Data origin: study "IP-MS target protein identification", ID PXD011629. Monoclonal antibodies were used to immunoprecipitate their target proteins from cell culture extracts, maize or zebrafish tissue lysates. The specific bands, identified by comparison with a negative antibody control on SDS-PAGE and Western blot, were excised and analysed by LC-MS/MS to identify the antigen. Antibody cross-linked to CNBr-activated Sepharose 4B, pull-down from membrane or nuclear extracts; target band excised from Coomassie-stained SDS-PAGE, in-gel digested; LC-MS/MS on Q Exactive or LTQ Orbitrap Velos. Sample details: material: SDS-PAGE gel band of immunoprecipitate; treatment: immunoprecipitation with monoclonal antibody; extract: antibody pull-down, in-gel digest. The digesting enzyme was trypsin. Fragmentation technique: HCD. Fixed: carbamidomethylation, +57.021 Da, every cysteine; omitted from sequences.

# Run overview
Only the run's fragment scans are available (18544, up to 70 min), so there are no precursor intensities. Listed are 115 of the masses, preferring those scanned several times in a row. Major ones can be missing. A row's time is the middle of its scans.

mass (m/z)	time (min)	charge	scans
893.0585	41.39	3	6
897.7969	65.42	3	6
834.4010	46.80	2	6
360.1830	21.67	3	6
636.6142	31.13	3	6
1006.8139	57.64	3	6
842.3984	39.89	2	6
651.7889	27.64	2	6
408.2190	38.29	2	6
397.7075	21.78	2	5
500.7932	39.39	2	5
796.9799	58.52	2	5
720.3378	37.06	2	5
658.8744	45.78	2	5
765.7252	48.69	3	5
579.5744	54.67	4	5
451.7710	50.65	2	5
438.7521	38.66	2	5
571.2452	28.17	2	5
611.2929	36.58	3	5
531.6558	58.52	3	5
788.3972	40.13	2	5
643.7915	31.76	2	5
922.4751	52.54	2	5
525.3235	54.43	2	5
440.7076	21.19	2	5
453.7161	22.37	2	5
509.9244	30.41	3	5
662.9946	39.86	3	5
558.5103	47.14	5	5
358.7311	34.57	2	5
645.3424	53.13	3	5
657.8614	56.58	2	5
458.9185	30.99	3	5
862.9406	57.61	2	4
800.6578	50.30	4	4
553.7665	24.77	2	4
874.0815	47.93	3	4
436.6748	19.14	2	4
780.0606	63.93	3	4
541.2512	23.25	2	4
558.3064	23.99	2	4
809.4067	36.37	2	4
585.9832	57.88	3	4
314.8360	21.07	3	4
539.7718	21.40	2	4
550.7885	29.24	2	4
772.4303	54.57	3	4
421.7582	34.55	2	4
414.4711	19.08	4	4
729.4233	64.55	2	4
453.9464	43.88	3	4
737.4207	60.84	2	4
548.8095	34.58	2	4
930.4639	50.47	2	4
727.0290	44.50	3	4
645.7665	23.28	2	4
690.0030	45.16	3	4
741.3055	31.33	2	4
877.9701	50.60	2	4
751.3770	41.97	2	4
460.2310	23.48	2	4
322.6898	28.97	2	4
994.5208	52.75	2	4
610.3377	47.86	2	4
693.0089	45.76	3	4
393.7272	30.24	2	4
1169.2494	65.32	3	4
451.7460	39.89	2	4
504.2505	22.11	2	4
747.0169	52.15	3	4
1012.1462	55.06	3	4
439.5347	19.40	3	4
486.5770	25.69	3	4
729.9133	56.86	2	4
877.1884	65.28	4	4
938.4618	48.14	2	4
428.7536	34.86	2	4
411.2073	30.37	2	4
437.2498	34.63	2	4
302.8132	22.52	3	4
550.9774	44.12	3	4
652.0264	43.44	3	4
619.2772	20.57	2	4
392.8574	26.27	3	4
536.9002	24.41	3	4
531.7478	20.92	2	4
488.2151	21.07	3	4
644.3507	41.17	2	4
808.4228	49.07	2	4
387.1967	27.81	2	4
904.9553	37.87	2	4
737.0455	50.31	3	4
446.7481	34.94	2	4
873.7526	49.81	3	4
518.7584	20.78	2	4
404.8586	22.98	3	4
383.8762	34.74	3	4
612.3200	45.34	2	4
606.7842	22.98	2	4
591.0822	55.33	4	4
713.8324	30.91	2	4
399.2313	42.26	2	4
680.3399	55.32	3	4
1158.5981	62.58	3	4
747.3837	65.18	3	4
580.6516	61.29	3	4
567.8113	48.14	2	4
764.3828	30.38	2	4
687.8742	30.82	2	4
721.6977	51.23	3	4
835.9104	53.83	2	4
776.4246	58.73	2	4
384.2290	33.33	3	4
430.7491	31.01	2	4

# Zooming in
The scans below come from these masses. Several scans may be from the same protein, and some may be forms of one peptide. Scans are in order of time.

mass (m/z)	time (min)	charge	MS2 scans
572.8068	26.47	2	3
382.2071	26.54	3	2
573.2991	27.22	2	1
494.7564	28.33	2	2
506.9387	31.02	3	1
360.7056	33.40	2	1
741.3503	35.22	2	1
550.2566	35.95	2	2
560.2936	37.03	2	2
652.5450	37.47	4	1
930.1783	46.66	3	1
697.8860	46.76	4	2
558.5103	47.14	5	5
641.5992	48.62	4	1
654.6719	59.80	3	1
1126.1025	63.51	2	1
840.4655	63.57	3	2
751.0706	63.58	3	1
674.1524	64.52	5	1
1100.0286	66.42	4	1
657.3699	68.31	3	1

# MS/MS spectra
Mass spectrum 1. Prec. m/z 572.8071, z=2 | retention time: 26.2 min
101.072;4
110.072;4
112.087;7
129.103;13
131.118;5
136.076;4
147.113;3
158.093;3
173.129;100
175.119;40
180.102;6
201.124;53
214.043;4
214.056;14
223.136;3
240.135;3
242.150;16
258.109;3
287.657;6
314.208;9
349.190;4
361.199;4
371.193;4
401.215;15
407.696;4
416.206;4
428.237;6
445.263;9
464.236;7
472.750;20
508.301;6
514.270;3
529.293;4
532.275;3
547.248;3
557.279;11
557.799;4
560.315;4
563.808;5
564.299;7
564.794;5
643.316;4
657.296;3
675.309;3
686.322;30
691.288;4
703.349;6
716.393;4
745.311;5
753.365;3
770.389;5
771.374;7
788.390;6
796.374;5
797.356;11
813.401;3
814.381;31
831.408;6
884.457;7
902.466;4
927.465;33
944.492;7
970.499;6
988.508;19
Peaks accounted for:
ion	m/z
a2	173.129
b2	201.124
y1	175.119
y7-NH3	927.465
y5-NH3	686.322
y7²⁺	472.750
internal LQ	242.150
y4-NH3	557.279
y3	445.263
b3	314.208
imm(R-NH3)	112.087
y7	944.492
prec-NH3²⁺	564.299
y7-NH3²⁺	464.236
b8	970.499
y6	831.408
y3-NH3	428.237
y5	703.349
y4²⁺	287.657
prec-H2O²⁺	563.808
imm(Q)	101.072
y6²⁺	416.206
y8²⁺	529.293
internal LQE	371.193
y6-NH3²⁺	407.696
internal QE	258.109
y1-NH3	158.093
y6-H2O	813.401
Call: SILQEENRR
Conf.: firm, 98%
Protein: Integrin alpha-4 (ITGA4, P13612, Homo sapiens)

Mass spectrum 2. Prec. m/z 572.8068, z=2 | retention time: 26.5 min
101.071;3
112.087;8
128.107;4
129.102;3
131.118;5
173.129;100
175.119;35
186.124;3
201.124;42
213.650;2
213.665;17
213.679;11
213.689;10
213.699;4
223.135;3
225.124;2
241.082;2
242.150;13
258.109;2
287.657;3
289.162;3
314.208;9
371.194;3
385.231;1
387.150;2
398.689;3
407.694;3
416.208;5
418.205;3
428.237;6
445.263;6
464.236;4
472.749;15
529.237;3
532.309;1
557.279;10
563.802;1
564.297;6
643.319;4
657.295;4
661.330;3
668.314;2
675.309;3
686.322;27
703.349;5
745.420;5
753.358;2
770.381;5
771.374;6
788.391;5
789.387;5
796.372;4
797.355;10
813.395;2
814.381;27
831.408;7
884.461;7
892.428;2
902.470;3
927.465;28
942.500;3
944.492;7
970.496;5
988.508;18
Same precursor as scan 1 and at about the same time. Shared peaks include that scan's y1, y3, y4²⁺, y5, y6, y6²⁺, y7 and y7²⁺.
Peaks accounted for:
ion	m/z
a2	173.129
b2	201.124
y1	175.119
y7-NH3	927.465
y5-NH3	686.322
y7²⁺	472.749
internal LQ	242.150
y4-NH3	557.279
b3	314.208
imm(R-NH3)	112.087
y7	944.492
y6	831.408
y3-NH3	428.237
prec-NH3²⁺	564.297
y3	445.263
y5	703.349
b8	970.496
y6²⁺	416.208
y7-NH3²⁺	464.236
y4²⁺	287.657
y6-NH3²⁺	407.694
a8	942.500
imm(Q)	101.071
internal EENR	529.237
internal LQE	371.194
y6-H2O	813.395
internal QE	258.109
internal QEE	387.150
prec-H2O²⁺	563.802
Call: SILQEENRR
Conf.: good, 95%
Alternatives: SILQEERNR [speculative, 5%]
The order of two neighbouring residues is in doubt.
Protein: Integrin alpha-4 (ITGA4, P13612, Homo sapiens)

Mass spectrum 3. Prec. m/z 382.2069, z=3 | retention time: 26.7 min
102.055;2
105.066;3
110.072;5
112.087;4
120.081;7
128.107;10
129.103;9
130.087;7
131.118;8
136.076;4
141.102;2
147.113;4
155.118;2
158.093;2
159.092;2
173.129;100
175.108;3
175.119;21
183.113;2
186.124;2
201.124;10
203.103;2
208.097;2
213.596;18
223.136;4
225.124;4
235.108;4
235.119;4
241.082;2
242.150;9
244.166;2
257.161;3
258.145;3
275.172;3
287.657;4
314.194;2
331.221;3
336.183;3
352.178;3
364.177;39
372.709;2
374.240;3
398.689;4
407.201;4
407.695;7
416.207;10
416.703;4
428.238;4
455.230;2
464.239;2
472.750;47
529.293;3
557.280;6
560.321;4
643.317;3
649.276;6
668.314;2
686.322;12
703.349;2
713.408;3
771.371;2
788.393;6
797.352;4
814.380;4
Same neutral mass as scan 2, in a different charge state and at about the same time. Recurring here: scan 2's b2, y1, y4²⁺, y5, y6²⁺ and y7²⁺.
Peaks accounted for:
ion	m/z
a2	173.129
y7²⁺	472.750
y1	175.119
y5-NH3	686.322
y6²⁺	416.207
b2	201.124
internal LQ	242.150
y6-NH3²⁺	407.695
y4-NH3	557.280
y6-H2O²⁺	407.201
y3²⁺	223.136
y4²⁺	287.657
imm(R-NH3)	112.087
y3-NH3	428.238
y5²⁺	352.178
y8²⁺	529.293
y2	331.221
b2-H2O	183.113
imm(E)	102.055
y7-NH3²⁺	464.239
y2-NH3	314.194
y5	703.349
y1-NH3	158.093
Call: SILQEENRR
Conf.: firm, 99%
Protein: Integrin alpha-4 (ITGA4, P13612, Homo sapiens)

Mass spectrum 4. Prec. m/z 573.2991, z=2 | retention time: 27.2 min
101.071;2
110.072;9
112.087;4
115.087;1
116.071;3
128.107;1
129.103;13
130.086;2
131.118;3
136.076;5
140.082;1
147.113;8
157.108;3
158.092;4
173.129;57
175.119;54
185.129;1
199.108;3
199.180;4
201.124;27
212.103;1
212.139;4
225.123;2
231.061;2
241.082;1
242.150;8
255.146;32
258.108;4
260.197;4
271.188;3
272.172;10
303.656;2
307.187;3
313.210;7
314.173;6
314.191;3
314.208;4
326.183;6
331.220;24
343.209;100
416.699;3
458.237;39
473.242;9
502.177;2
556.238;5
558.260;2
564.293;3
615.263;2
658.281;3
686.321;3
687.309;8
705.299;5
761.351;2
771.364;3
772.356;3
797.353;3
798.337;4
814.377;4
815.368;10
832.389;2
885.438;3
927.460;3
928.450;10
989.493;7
Against scan 1, the neutral mass is about 0.98 Da heavier. The peaks in common include scan 1's b2, b3 and y1. Moved by the same mass, divided by the ion's charge: that scan's y6 to 832.389, y6²⁺ to 416.699, y7²⁺ to 473.242.
Peaks accounted for:
ion	m/z
a2	173.129
y1	175.119
b2	201.124
y2	331.220
y7-NH3	928.450
y7²⁺	473.242
y5-NH3	687.309
internal LQ	242.150
y2-H2O	313.210
imm(R-NH3)	112.087
y6-H2O	814.377
y1-NH3	158.092
internal QE	258.108
b3	314.208
y5-H2O	686.321
y7-H2O	927.460
y1-H2O	157.108
prec-H2O²⁺	564.293
y2-NH3	314.191
y6²⁺	416.699
imm(Q)	101.071
internal QEEN(deam)	502.177
y4-NH3	558.260
y6	832.389
Call: SILQEEN(deam)RR
Conf.: firm, 98%
Protein: Integrin alpha-4 (ITGA4, P13612, Homo sapiens)

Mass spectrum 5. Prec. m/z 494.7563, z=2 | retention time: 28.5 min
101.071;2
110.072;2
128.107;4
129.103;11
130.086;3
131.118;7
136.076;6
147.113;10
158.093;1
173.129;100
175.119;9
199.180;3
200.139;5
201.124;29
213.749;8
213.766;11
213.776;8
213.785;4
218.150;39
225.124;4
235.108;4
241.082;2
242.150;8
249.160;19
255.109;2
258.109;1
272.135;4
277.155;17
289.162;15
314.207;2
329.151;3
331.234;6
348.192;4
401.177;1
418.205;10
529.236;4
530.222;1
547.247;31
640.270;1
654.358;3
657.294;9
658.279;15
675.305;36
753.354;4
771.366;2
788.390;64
Compared with scan 3, the neutral mass is about 156.10 Da lighter. Recurring here: scan 3's b2 and y1. Shifted by that mass: that scan's y5 to 547.247 (y4 here).
Peaks accounted for:
ion	m/z
a2	173.129
y6	788.390
y5	675.305
y4	547.247
b2	201.124
y5-NH3	658.279
y2	289.162
y3	418.205
y1	175.119
y5-H2O	657.294
internal LQ	242.150
y2-NH3	272.135
y4-H2O	529.236
y5-H2O²⁺	329.151
b3	314.207
y6-NH3	771.366
imm(Q)	101.071
y3-NH3	401.177
internal QE	258.109
y4-NH3	530.222
y1-NH3	158.093
Call: SILQEENR
Conf.: firm, 99%
Protein: Integrin alpha-4 (ITGA4, P13612, Homo sapiens)

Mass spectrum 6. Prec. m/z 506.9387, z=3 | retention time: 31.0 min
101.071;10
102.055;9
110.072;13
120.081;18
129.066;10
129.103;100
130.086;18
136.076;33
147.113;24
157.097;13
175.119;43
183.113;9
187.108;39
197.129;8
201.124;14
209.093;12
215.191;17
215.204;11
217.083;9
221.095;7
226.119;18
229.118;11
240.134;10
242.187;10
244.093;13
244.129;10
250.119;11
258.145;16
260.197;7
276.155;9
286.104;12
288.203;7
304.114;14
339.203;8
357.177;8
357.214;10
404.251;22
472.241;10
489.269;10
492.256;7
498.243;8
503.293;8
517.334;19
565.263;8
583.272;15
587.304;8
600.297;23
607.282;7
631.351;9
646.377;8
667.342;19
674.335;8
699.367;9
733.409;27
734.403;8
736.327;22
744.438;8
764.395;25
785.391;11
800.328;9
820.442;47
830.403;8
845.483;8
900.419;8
Peaks accounted for:
ion	m/z
y1-H2O	129.103
y7	820.442
y6	733.409
y1	147.113
b5	600.297
y3	404.251
y4	517.334
b2-H2O	226.119
y1-NH3	130.086
y2-H2O	258.145
b5-NH3	583.272
internal SSE	304.114
internal SSE-H2O	286.104
imm(Q)	101.071
b4	472.241
b3	357.214
b2	244.129
y2	276.155
imm(E)	102.055
b6	699.367
y5	646.377
b3-H2O	339.203
internal LDQ	357.177
Call: DKLDQVSSEIKEK
Conf.: firm, 99%
Protein: Very-long-chain 3-oxoacyl-CoA reductase (HSD17B12, Q53GQ0, Homo sapiens)

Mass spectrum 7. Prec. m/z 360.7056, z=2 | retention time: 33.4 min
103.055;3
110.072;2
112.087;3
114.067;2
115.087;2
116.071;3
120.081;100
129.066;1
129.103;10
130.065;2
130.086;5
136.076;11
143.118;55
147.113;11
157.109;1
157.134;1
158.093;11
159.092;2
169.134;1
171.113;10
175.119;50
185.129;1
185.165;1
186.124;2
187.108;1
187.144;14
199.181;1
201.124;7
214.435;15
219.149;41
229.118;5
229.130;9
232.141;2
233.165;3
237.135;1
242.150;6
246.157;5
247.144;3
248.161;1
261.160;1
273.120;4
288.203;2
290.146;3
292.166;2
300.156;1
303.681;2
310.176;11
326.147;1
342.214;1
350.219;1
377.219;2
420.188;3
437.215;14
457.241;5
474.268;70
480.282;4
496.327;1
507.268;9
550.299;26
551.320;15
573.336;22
Peaks accounted for: no assignments
Call: no confident match

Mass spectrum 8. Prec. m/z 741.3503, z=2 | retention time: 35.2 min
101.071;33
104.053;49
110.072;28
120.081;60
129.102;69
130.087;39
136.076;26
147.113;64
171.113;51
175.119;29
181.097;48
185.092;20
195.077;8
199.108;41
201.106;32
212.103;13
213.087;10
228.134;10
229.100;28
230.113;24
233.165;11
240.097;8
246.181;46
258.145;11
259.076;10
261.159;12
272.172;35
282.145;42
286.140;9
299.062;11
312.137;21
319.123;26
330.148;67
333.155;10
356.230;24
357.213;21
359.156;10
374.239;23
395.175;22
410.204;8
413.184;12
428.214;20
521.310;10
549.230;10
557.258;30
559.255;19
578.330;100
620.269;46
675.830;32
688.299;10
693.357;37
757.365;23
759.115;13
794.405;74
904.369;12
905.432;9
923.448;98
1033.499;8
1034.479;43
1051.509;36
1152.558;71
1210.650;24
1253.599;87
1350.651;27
Peaks accounted for:
ion	m/z
y5	578.330
y8	923.448
y11	1253.599
y7	794.405
y10	1152.558
y1-H2O	129.102
b3	330.148
y1	147.113
imm(F)	120.081
internal PT-CO	171.113
imm(M)	104.053
internal PT-H2O	181.097
y2	246.181
y9-NH3	1034.479
internal PT	199.108
y1-NH3	130.087
y6	693.357
y9	1051.509
imm(Q)	101.071
a2	201.106
y12²⁺	675.830
internal PTTQE	557.258
b2	229.100
y12	1350.651
y3-H2O	356.230
internal TQ	230.113
y3	374.239
b3-H2O	312.137
y3-NH3	357.213
internal PTTQ	428.214
b5	559.255
internal TQ-H2O	212.103
b8	904.369
b4-H2O	413.184
internal TQE	359.156
internal GFQ	333.155
y4	521.310
b6	688.299
internal QV	228.134
y8-H2O	905.432
y9-H2O	1033.499
Call: MPTTQETDGFQVK
Conf.: firm, 99%
Protein: SWI/SNF-related matrix-associated actin-dependent regulator of chromatin subfamily D member 2 (SMARCD2, Q92925, Homo sapiens)

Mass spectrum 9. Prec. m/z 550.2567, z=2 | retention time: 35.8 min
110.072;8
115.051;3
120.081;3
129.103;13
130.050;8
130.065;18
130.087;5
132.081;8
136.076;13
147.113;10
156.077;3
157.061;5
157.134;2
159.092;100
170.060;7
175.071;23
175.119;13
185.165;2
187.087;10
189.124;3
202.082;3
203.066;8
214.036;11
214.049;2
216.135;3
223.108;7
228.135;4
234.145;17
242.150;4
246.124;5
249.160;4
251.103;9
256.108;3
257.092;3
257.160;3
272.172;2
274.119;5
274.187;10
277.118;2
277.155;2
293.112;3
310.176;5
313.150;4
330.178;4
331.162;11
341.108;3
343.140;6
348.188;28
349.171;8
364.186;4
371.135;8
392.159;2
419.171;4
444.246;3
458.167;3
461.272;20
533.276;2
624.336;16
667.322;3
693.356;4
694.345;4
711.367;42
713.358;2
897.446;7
Peaks accounted for:
ion	m/z
imm(W)	159.092
y6	711.367
y3	348.188
a2	175.071
y4	461.272
y2	234.145
y5	624.336
y1-H2O	129.103
imm(Y)	136.076
y3-NH3	331.162
y1	147.113
internal SY	251.103
b2	203.066
b3-H2O	371.135
y7	897.446
internal SY-CO	223.108
internal SW	274.119
y1-NH3	130.087
internal SW-CO	246.124
y6-NH3	694.345
y6-H2O	693.356
y3-H2O	330.178
internal YI-CO	249.160
internal SYI	364.186
internal IN	228.135
internal SW-H2O	256.108
y4-NH3	444.246
b4-H2O	458.167
internal NS	202.082
y2-H2O	216.135
internal YI	277.155
Call: DSWSYINSK
Conf.: firm, 99%
Protein: Integrin alpha-4 (ITGA4, P13612, Homo sapiens)

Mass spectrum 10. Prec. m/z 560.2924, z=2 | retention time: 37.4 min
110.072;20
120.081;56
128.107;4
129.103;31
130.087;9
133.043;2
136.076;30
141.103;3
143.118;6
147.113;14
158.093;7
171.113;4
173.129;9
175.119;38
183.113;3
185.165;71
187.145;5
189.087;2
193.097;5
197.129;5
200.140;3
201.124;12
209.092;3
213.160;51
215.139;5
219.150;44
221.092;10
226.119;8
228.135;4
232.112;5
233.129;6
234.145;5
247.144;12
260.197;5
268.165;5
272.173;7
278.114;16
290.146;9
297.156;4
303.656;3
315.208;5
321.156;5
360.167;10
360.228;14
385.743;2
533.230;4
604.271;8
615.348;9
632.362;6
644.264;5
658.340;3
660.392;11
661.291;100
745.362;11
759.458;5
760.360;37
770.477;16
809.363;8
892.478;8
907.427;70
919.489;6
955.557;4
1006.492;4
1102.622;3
Peaks accounted for:
ion	m/z
y6	661.291
a2	185.165
y8	907.427
imm(F)	120.081
b2	213.160
internal VF-CO	219.150
y1	175.119
y7	760.360
b3	360.228
internal VF	247.144
y2	290.146
y5	604.271
y1-NH3	158.093
y6-NH3	644.264
y4	533.230
y9	1006.492
internal VGA	228.135
Call: LVFVGANEDR
Conf.: firm, 99%
Protein: Peroxisomal ATPase PEX6 (PEX6, Q13608, Homo sapiens)

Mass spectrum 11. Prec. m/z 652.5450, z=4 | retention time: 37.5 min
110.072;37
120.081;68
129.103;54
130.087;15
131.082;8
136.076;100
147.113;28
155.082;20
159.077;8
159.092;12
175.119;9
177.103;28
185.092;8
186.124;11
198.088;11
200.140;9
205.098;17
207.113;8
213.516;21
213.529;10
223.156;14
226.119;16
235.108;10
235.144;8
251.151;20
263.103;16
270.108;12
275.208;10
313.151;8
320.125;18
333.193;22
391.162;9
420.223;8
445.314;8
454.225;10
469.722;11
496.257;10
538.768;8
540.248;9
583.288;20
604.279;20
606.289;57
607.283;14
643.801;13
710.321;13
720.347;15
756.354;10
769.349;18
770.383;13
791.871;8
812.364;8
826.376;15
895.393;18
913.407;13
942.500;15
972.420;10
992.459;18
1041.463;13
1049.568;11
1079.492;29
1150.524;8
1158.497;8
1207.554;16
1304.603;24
Peaks accounted for:
ion	m/z
imm(Y)	136.076
imm(F)	120.081
b5	606.289
y1-H2O	129.103
imm(H)	110.072
y9	1079.492
y1	147.113
internal GF-CO	177.103
y12	1304.603
y2	333.193
y4	583.288
y11²⁺	604.279
internal PG	155.082
b8-H2O	895.393
y8	992.459
b6	769.349
internal GFD	320.125
internal GF	205.098
y11	1207.554
internal PGA	226.119
internal FD	263.103
y1-NH3	130.087
b7	826.376
y5	720.347
b8	913.407
y12-H2O²⁺	643.801
y13²⁺	710.321
b10	1041.463
imm(W)	159.092
internal DPG	270.108
y3	496.257
internal AY	235.108
y9²⁺	540.248
internal AGFD	391.162
y15²⁺	812.364
b3	420.223
y10	1150.524
internal AY-CO	207.113
internal PGAS	313.151
internal SA	159.077
internal SA-CO	131.082
Call: KQYDAYGSAGFDPGASGSQHSYWK
Conf.: firm, 99%
Protein: DnaJ homolog subfamily A member 3, mitochondrial (DNAJA3, Q96EY1, Homo sapiens)

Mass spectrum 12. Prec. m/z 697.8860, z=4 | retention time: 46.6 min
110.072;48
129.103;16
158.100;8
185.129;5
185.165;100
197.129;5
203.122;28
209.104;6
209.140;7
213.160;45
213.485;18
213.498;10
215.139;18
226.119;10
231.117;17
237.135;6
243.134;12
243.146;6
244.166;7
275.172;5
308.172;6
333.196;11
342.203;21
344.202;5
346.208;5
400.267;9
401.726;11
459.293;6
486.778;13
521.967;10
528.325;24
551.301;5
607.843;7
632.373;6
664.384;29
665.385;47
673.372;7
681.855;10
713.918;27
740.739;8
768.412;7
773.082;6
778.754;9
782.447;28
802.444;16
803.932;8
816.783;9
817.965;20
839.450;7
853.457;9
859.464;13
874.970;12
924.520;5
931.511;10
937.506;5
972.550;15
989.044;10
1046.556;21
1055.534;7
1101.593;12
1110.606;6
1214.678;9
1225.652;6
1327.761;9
Peaks accounted for:
ion	m/z
a2	185.165
imm(H)	110.072
y5	665.385
b2	213.160
y11²⁺	664.384
y13²⁺	782.447
y12²⁺	713.918
y4	528.325
b3	342.203
y18²⁺	1046.556
y14²⁺	817.965
internal IE-CO	215.139
y1-H2O	129.103
y6	802.444
y8	972.550
y8²⁺	486.778
y22³⁺	859.464
y9	1101.593
internal IE	243.134
y6²⁺	401.726
y5²⁺	333.196
y13³⁺	521.967
y17²⁺	989.044
b12²⁺	681.855
y11	1327.761
y10	1214.678
y3	400.267
y20³⁺	778.754
y19³⁺	740.739
b9	1055.534
y2	244.166
y10²⁺	607.843
internal HV-CO	209.140
internal AH	209.104
internal VAH	308.172
b11	1225.652
internal HV	237.135
internal NK	243.146
y19²⁺	1110.606
y9²⁺	551.301
b17²⁺	937.506
y16²⁺	924.520
Call: VIELNKDENVAHVLLEGLHHQRPK
Conf.: firm, 99%
Protein: Integrin alpha-4 (ITGA4, P13612, Homo sapiens)

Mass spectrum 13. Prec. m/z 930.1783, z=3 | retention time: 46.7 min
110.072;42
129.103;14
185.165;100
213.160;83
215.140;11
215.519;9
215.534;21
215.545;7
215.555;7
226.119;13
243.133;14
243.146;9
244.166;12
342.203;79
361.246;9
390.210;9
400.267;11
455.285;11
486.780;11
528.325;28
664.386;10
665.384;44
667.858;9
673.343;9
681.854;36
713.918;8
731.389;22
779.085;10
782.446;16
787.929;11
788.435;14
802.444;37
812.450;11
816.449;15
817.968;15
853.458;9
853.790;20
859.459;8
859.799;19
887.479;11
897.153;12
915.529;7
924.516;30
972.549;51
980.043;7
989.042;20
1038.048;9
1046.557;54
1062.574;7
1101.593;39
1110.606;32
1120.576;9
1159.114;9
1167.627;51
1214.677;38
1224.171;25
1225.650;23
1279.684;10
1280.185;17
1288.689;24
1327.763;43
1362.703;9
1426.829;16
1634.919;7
Same neutral mass as scan 12, at another charge and at about the same time. The peaks in common include that scan's y12²⁺, y13²⁺, y14²⁺, y16²⁺, y17²⁺, y18²⁺, y19²⁺ and y22³⁺.
Peaks accounted for:
ion	m/z
a2	185.165
b2	213.160
b3	342.203
y18²⁺	1046.557
y8	972.549
y20²⁺	1167.627
y5	665.384
y11	1327.763
imm(H)	110.072
y9	1101.593
y10	1214.677
y6	802.444
b12²⁺	681.854
y19²⁺	1110.606
y16²⁺	924.516
y4	528.325
y21²⁺	1224.171
y22²⁺	1288.689
b11	1225.650
b13²⁺	731.389
y17²⁺	989.042
y22³⁺ isotope	859.799
y22-NH3²⁺	1280.185
y13²⁺	782.446
y12	1426.829
y21³⁺	816.449
y14²⁺	817.968
y1-H2O	129.103
b14²⁺ isotope	788.435
internal IE	243.133
y23³⁺	897.153
y2	244.166
y3	400.267
y8²⁺	486.780
internal IE-CO	215.140
b7	812.450
b4	455.285
b14²⁺	787.929
y22-H2O²⁺	1279.684
y11²⁺	664.386
y18-NH3²⁺	1038.048
y20-NH3²⁺	1159.114
internal NK	243.146
b12	1362.703
b12-NH3²⁺	673.343
y12²⁺	713.918
y22³⁺	859.459
y7	915.529
y17-H2O²⁺	980.043
b19²⁺	1062.574
y14	1634.919
Call: VIELNKDENVAHVLLEGLHHQRPK
Conf.: firm, 99%
Protein: Integrin alpha-4 (ITGA4, P13612, Homo sapiens)

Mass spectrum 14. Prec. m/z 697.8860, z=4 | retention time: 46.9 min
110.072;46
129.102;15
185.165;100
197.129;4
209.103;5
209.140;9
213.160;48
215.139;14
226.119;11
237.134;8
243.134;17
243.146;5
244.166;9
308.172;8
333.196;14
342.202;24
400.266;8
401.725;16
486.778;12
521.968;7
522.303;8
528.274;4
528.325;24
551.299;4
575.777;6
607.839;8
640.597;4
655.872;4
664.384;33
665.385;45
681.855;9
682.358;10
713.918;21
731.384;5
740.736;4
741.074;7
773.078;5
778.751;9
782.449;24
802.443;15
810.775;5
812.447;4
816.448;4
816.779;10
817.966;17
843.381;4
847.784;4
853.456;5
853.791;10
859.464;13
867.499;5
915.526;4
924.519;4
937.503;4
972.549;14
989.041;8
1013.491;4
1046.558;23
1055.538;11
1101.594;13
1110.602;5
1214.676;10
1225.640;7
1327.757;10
Same precursor as scan 12 and at about the same time. Recurring here: scan 12's y14²⁺, y16²⁺, y17²⁺, y18²⁺, y19²⁺, y19³⁺, y20³⁺ and y22³⁺.
Peaks accounted for:
ion	m/z
a2	185.165
b2	213.160
imm(H)	110.072
y5	665.385
y11²⁺	664.384
y4	528.325
b3	342.202
y13²⁺	782.449
y18²⁺	1046.558
y12²⁺	713.918
y14²⁺	817.966
internal IE	243.134
y6²⁺	401.725
y6	802.443
y1-H2O	129.102
internal IE-CO	215.139
y5²⁺	333.196
y8	972.549
y22³⁺	859.464
y9	1101.594
y8²⁺	486.778
b9	1055.538
y10	1214.676
y11	1327.757
b12²⁺ isotope	682.358
y21³⁺ isotope	816.779
y2	244.166
b12²⁺	681.855
y20³⁺	778.751
internal HV-CO	209.140
y17²⁺	989.041
internal VAH	308.172
y13³⁺ isotope	522.303
y10²⁺	607.839
internal HV	237.134
y3	400.266
y19³⁺ isotope	741.074
b11	1225.640
y13³⁺	521.968
y19²⁺	1110.602
b13²⁺	731.384
internal AH	209.103
internal NK	243.146
y15²⁺	867.499
y16²⁺	924.519
y9²⁺	551.299
b7	812.447
y11-NH3²⁺	655.872
b9²⁺	528.274
y19³⁺	740.736
y21³⁺	816.448
b17²⁺	937.503
y7	915.526
Call: VIELNKDENVAHVLLEGLHHQRPK
Conf.: firm, 99%
Protein: Integrin alpha-4 (ITGA4, P13612, Homo sapiens)

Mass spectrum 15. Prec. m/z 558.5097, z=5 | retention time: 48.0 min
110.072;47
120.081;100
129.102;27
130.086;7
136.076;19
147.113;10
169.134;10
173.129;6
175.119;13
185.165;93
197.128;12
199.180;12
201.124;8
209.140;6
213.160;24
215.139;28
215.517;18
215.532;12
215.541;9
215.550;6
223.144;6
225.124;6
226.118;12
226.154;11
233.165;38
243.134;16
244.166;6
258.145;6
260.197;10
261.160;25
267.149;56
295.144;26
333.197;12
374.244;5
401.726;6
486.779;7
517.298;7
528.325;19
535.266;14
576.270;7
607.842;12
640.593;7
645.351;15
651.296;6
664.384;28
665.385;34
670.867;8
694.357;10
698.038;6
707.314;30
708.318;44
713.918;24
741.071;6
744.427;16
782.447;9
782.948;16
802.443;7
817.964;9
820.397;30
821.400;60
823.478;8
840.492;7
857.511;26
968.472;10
Same neutral mass as scan 13, in a different charge state. Recurring here: scan 13's y4, y5, y6, y8²⁺, y11²⁺, y12²⁺, y13²⁺ and y14²⁺.
Peaks accounted for:
ion	m/z
a2	185.165
imm(H)	110.072
y5	665.385
y11²⁺	664.384
y1-H2O	129.102
b2	213.160
y12²⁺	713.918
y4	528.325
y13²⁺ isotope	782.948
y10²⁺	607.842
y5²⁺	333.197
y2-H2O	226.154
y1	147.113
y13²⁺	782.447
y14²⁺	817.964
y1-NH3	130.086
y8²⁺	486.779
y6	802.443
y6²⁺	401.726
y2	244.166
y18³⁺	698.038
Call: VIELNKDENVAHVLLEGLHHQRPK
Conf.: firm, 99%
Protein: Integrin alpha-4 (ITGA4, P13612, Homo sapiens)
Looks chimeric with: LFLVQLQEK/2 at m/z 559.33, with b2 261.160, b3 374.244, y4 517.298, y6 744.427, y7 857.511

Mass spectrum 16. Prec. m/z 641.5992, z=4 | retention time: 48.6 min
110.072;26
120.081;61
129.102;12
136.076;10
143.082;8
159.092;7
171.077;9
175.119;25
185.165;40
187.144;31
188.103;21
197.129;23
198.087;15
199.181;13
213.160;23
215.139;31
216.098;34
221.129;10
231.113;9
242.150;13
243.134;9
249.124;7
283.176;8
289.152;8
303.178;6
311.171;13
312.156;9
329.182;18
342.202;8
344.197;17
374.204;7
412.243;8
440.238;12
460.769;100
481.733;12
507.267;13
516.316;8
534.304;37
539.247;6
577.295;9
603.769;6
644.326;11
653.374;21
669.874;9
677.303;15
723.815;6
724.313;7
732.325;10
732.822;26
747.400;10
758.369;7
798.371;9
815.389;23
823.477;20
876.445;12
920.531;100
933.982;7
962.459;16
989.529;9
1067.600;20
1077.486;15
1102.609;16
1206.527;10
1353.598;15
Relative to scan 15, this peptide measures about 225.14 Da lighter. Shared peaks include that scan's b2. Moved by the same mass, divided by the ion's charge: scan 15's y4 to 303.178 (y2 here), y5 to 440.238 (y3 here), y6 to 577.295 (y4 here), y6²⁺ to 289.152 (y4²⁺ here), y8²⁺ to 374.204 (y6²⁺ here).
Peaks accounted for:
ion	m/z
a2	185.165
imm(H)	110.072
y1	175.119
b2	213.160
y9	1102.609
y3	440.238
y7	876.445
y6	747.400
y4	577.295
y8	989.529
y11²⁺	669.874
y4²⁺	289.152
b3	342.202
y6²⁺	374.204
y16²⁺	933.982
y2	303.178
Call: VIELNKDENVAHVLLEGLHHQR
Conf.: firm, 99%
Protein: Integrin alpha-4 (ITGA4, P13612, Homo sapiens)

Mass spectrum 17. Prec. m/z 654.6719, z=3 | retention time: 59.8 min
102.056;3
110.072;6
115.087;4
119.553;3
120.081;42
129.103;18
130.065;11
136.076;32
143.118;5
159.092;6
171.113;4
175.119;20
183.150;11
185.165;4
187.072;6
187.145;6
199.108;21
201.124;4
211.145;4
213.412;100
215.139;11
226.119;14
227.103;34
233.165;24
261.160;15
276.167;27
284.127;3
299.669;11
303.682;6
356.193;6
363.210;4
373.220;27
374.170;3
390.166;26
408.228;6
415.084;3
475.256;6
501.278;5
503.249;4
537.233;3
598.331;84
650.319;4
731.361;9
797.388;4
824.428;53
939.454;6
Peaks accounted for:
ion	m/z
y5	598.331
y7	824.428
imm(F)	120.081
internal PE	227.103
imm(Y)	136.076
y3	373.220
y2	276.167
internal PEY	390.166
a2	233.165
internal PT	199.108
y1	175.119
b2	261.160
internal PQ	226.119
y5²⁺	299.669
internal PEYILD	731.361
y8	939.454
y3-NH3	356.193
b3	408.228
y4	501.278
internal PEYI	503.249
b6	797.388
internal PT-CO	171.113
internal PEPQPT	650.319
internal FPEY	537.233
internal FPE	374.170
imm(E)	102.056
Call: FLFPEYILDPEPQPTR
Conf.: firm, 99%
Protein: Nitric oxide-associated protein 1 (NOA1, Q8NC60, Homo sapiens)

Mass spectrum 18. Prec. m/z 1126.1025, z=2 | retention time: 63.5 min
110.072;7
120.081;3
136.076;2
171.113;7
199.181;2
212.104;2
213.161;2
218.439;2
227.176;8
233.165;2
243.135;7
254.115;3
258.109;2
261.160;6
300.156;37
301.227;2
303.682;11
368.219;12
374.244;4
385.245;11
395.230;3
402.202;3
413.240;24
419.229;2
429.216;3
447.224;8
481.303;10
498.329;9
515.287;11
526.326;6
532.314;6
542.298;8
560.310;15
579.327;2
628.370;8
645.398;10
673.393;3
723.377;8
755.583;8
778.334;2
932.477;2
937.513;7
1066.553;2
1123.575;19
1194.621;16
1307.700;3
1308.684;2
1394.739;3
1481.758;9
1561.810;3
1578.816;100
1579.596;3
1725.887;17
Peaks accounted for:
ion	m/z
y16	1578.816
b3	300.156
b4	413.240
y11	1123.575
y17	1725.887
y12	1194.621
a4	385.245
a6	645.398
a5	498.329
y15	1481.758
y7	723.377
internal LL	227.176
b2	171.113
y9	937.513
internal EL	243.135
internal LF	261.160
b5	526.326
internal LLF	374.244
y14	1394.739
b4-H2O	395.230
b6	673.393
y13	1307.700
imm(F)	120.081
y5	579.327
y10	1066.553
internal LL-CO	199.181
internal AGE	258.109
internal LF-CO	233.165
Call: LGELLFPSSLAGETLGSFSGLR
Conf.: firm, 99%
Protein: Nuclear pore complex protein Nup214 (NUP214, P35658, Homo sapiens)

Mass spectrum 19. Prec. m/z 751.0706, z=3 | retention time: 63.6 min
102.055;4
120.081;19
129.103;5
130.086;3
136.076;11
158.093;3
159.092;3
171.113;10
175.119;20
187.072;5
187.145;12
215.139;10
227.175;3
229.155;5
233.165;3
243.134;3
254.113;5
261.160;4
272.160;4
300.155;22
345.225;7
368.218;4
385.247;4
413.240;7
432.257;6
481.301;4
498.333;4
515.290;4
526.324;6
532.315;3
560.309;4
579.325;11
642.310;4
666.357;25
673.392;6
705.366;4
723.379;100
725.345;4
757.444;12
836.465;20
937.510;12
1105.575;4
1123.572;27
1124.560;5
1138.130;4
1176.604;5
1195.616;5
The same neutral mass as scan 18, in a different charge state and at about the same time. Shared peaks include that scan's b3, b4, b5, b6, y5, y7, y9 and y11.
Peaks accounted for:
ion	m/z
y7	723.379
y11	1123.572
y6	666.357
b3	300.155
y1	175.119
y8	836.465
imm(F)	120.081
internal TL-CO	187.145
y9	937.510
y5	579.325
internal TL	215.139
b2	171.113
b4	413.240
y3	345.225
b6	673.392
y4	432.257
b5	526.324
internal GE	187.072
y12-H2O	1176.604
a3	272.160
y7-H2O	705.366
internal LF	261.160
imm(E)	102.055
a5	498.333
a4	385.247
internal LL	227.175
internal EL	243.134
internal LF-CO	233.165
y1-NH3	158.093
Call: LGELLFPSSLAGETLGSFSGLR
Conf.: firm, 99%
Protein: Nuclear pore complex protein Nup214 (NUP214, P35658, Homo sapiens)

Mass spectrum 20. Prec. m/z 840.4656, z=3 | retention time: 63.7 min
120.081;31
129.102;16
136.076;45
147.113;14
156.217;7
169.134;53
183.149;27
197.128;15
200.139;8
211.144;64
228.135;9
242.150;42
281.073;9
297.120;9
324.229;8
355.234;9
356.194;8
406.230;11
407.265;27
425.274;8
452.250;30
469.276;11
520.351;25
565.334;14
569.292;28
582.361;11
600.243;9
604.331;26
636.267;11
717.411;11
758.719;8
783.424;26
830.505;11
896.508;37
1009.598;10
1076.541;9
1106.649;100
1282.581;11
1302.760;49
Peaks accounted for:
ion	m/z
y10	1106.649
internal LP	211.144
internal PV-CO	169.134
y12	1302.760
imm(Y)	136.076
b3	242.150
y8	896.508
b5-NH3	452.250
y5	569.292
internal LP-CO	183.149
internal LPVP	407.265
y7	783.424
internal PVPLL	520.351
y1-H2O	129.102
internal PV	197.128
b6-NH3	565.334
y1	147.113
b5	469.276
b6	582.361
y4	406.230
y9	1009.598
internal LN	228.135
b4	355.234
internal PLLT	425.274
internal LN-CO	200.139
internal PLL	324.229
Call: GAILNISSGSGM(ox)LPVPLLTIYSATK
Conf.: firm, 99%
Protein: Very-long-chain 3-oxoacyl-CoA reductase (HSD17B12, Q53GQ0, Homo sapiens)

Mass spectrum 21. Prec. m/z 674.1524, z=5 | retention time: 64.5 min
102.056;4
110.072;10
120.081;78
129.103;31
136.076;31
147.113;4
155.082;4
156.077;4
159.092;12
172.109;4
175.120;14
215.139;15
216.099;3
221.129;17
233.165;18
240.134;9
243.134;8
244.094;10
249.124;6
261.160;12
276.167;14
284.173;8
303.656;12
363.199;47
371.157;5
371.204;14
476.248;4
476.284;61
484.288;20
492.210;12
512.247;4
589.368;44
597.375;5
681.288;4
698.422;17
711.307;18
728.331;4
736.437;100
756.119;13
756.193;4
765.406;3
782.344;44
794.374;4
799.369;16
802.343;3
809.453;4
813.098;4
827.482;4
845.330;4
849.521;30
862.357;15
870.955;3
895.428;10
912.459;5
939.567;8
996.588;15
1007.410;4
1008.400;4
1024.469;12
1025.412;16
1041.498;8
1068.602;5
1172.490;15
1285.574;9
Peaks accounted for:
ion	m/z
y4	476.284
y3	363.199
y5	589.368
b7-NH3	782.344
b6-NH3	711.307
y1	175.120
y2	276.167
imm(H)	110.072
b16-NH3²⁺	794.374
imm(E)	102.056
internal GGT	216.099
Call: IMRPDDANVAGNVHGGTILKM(ox)IEEAGAIISTR with an M+1 precursor
Conf.: tentative, 60%
Protein: Cytosolic acyl coenzyme A thioester hydrolase (ACOT7, O00154, Homo sapiens), if the peptide is right

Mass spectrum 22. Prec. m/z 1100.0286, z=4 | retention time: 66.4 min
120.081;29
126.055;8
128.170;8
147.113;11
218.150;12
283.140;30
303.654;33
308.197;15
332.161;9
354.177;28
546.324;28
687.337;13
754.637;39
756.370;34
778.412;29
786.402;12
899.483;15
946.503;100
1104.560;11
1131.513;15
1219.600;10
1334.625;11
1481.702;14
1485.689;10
Peaks accounted for: no assignments
Call: none found

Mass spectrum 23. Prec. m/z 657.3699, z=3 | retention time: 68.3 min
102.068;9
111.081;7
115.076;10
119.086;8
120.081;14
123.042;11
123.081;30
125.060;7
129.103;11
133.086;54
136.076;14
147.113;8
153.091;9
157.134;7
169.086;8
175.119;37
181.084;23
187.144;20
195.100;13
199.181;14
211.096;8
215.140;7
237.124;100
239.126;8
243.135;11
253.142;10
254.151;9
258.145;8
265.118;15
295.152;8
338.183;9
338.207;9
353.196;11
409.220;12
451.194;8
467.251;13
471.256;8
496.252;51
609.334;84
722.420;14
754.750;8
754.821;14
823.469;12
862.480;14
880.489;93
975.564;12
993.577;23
Peaks accounted for:
ion	m/z
a2	237.124
y8	880.489
y5	609.334
y4	496.252
y1	175.119
y9	993.577
internal TI-CO	187.144
b2	265.118
y8-H2O	862.480
y6	722.420
imm(Y)	136.076
y7	823.469
y9-H2O	975.564
y3	409.220
y2	338.183
internal GLS	258.145
internal TI	215.140
Call: TYTGLSGLALLGTIISAYR
Conf.: firm, 99%
Protein: E3 ubiquitin-protein ligase AMFR (AMFR, Q9UKV5, Homo sapiens)

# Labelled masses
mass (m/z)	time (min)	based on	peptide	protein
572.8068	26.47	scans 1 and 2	SILQEENRR	ITGA4
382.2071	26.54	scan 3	SILQEENRR	ITGA4
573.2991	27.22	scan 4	SILQEEN(deam)RR	ITGA4
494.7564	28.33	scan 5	SILQEENR	ITGA4
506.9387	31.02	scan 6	DKLDQVSSEIKEK	HSD17B12
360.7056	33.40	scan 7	unlabelled	-
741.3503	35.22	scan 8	MPTTQETDGFQVK	SMARCD2
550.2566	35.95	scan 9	DSWSYINSK	ITGA4
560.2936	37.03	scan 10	LVFVGANEDR	PEX6
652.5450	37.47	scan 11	KQYDAYGSAGFDPGASGSQHSYWK	DNAJA3
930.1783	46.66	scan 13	VIELNKDENVAHVLLEGLHHQRPK	ITGA4
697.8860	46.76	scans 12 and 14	VIELNKDENVAHVLLEGLHHQRPK	ITGA4
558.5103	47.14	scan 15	VIELNKDENVAHVLLEGLHHQRPK	ITGA4
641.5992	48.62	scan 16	VIELNKDENVAHVLLEGLHHQR	ITGA4
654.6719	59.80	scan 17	FLFPEYILDPEPQPTR	NOA1
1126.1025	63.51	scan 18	LGELLFPSSLAGETLGSFSGLR	NUP214
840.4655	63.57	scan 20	GAILNISSGSGM(ox)LPVPLLTIYSATK	HSD17B12
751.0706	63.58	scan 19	LGELLFPSSLAGETLGSFSGLR	NUP214
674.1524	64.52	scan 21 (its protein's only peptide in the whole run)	IMRPDDANVAGNVHGGTILKM(ox)IEEAGAIISTR with an M+1 precursor (uncertain)	ACOT7, if the peptide is right (rests on one peptide)
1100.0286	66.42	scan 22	unlabelled	-
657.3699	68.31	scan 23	TYTGLSGLALLGTIISAYR	AMFR

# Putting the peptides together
- Scans 1, 2, 3, 4, 5, 9, 12, 13, 14, 15 and 16: 5 peptides of Integrin alpha-4 (ITGA4, P13612, Homo sapiens). These scans cover residues 950-973 and 1011-1028 of its 1032 residues.
- Scans 6 and 20: 2 peptides of Very-long-chain 3-oxoacyl-CoA reductase (HSD17B12, Q53GQ0, Homo sapiens). These scans cover residues 85-97 and 182-206 of its 312 residues.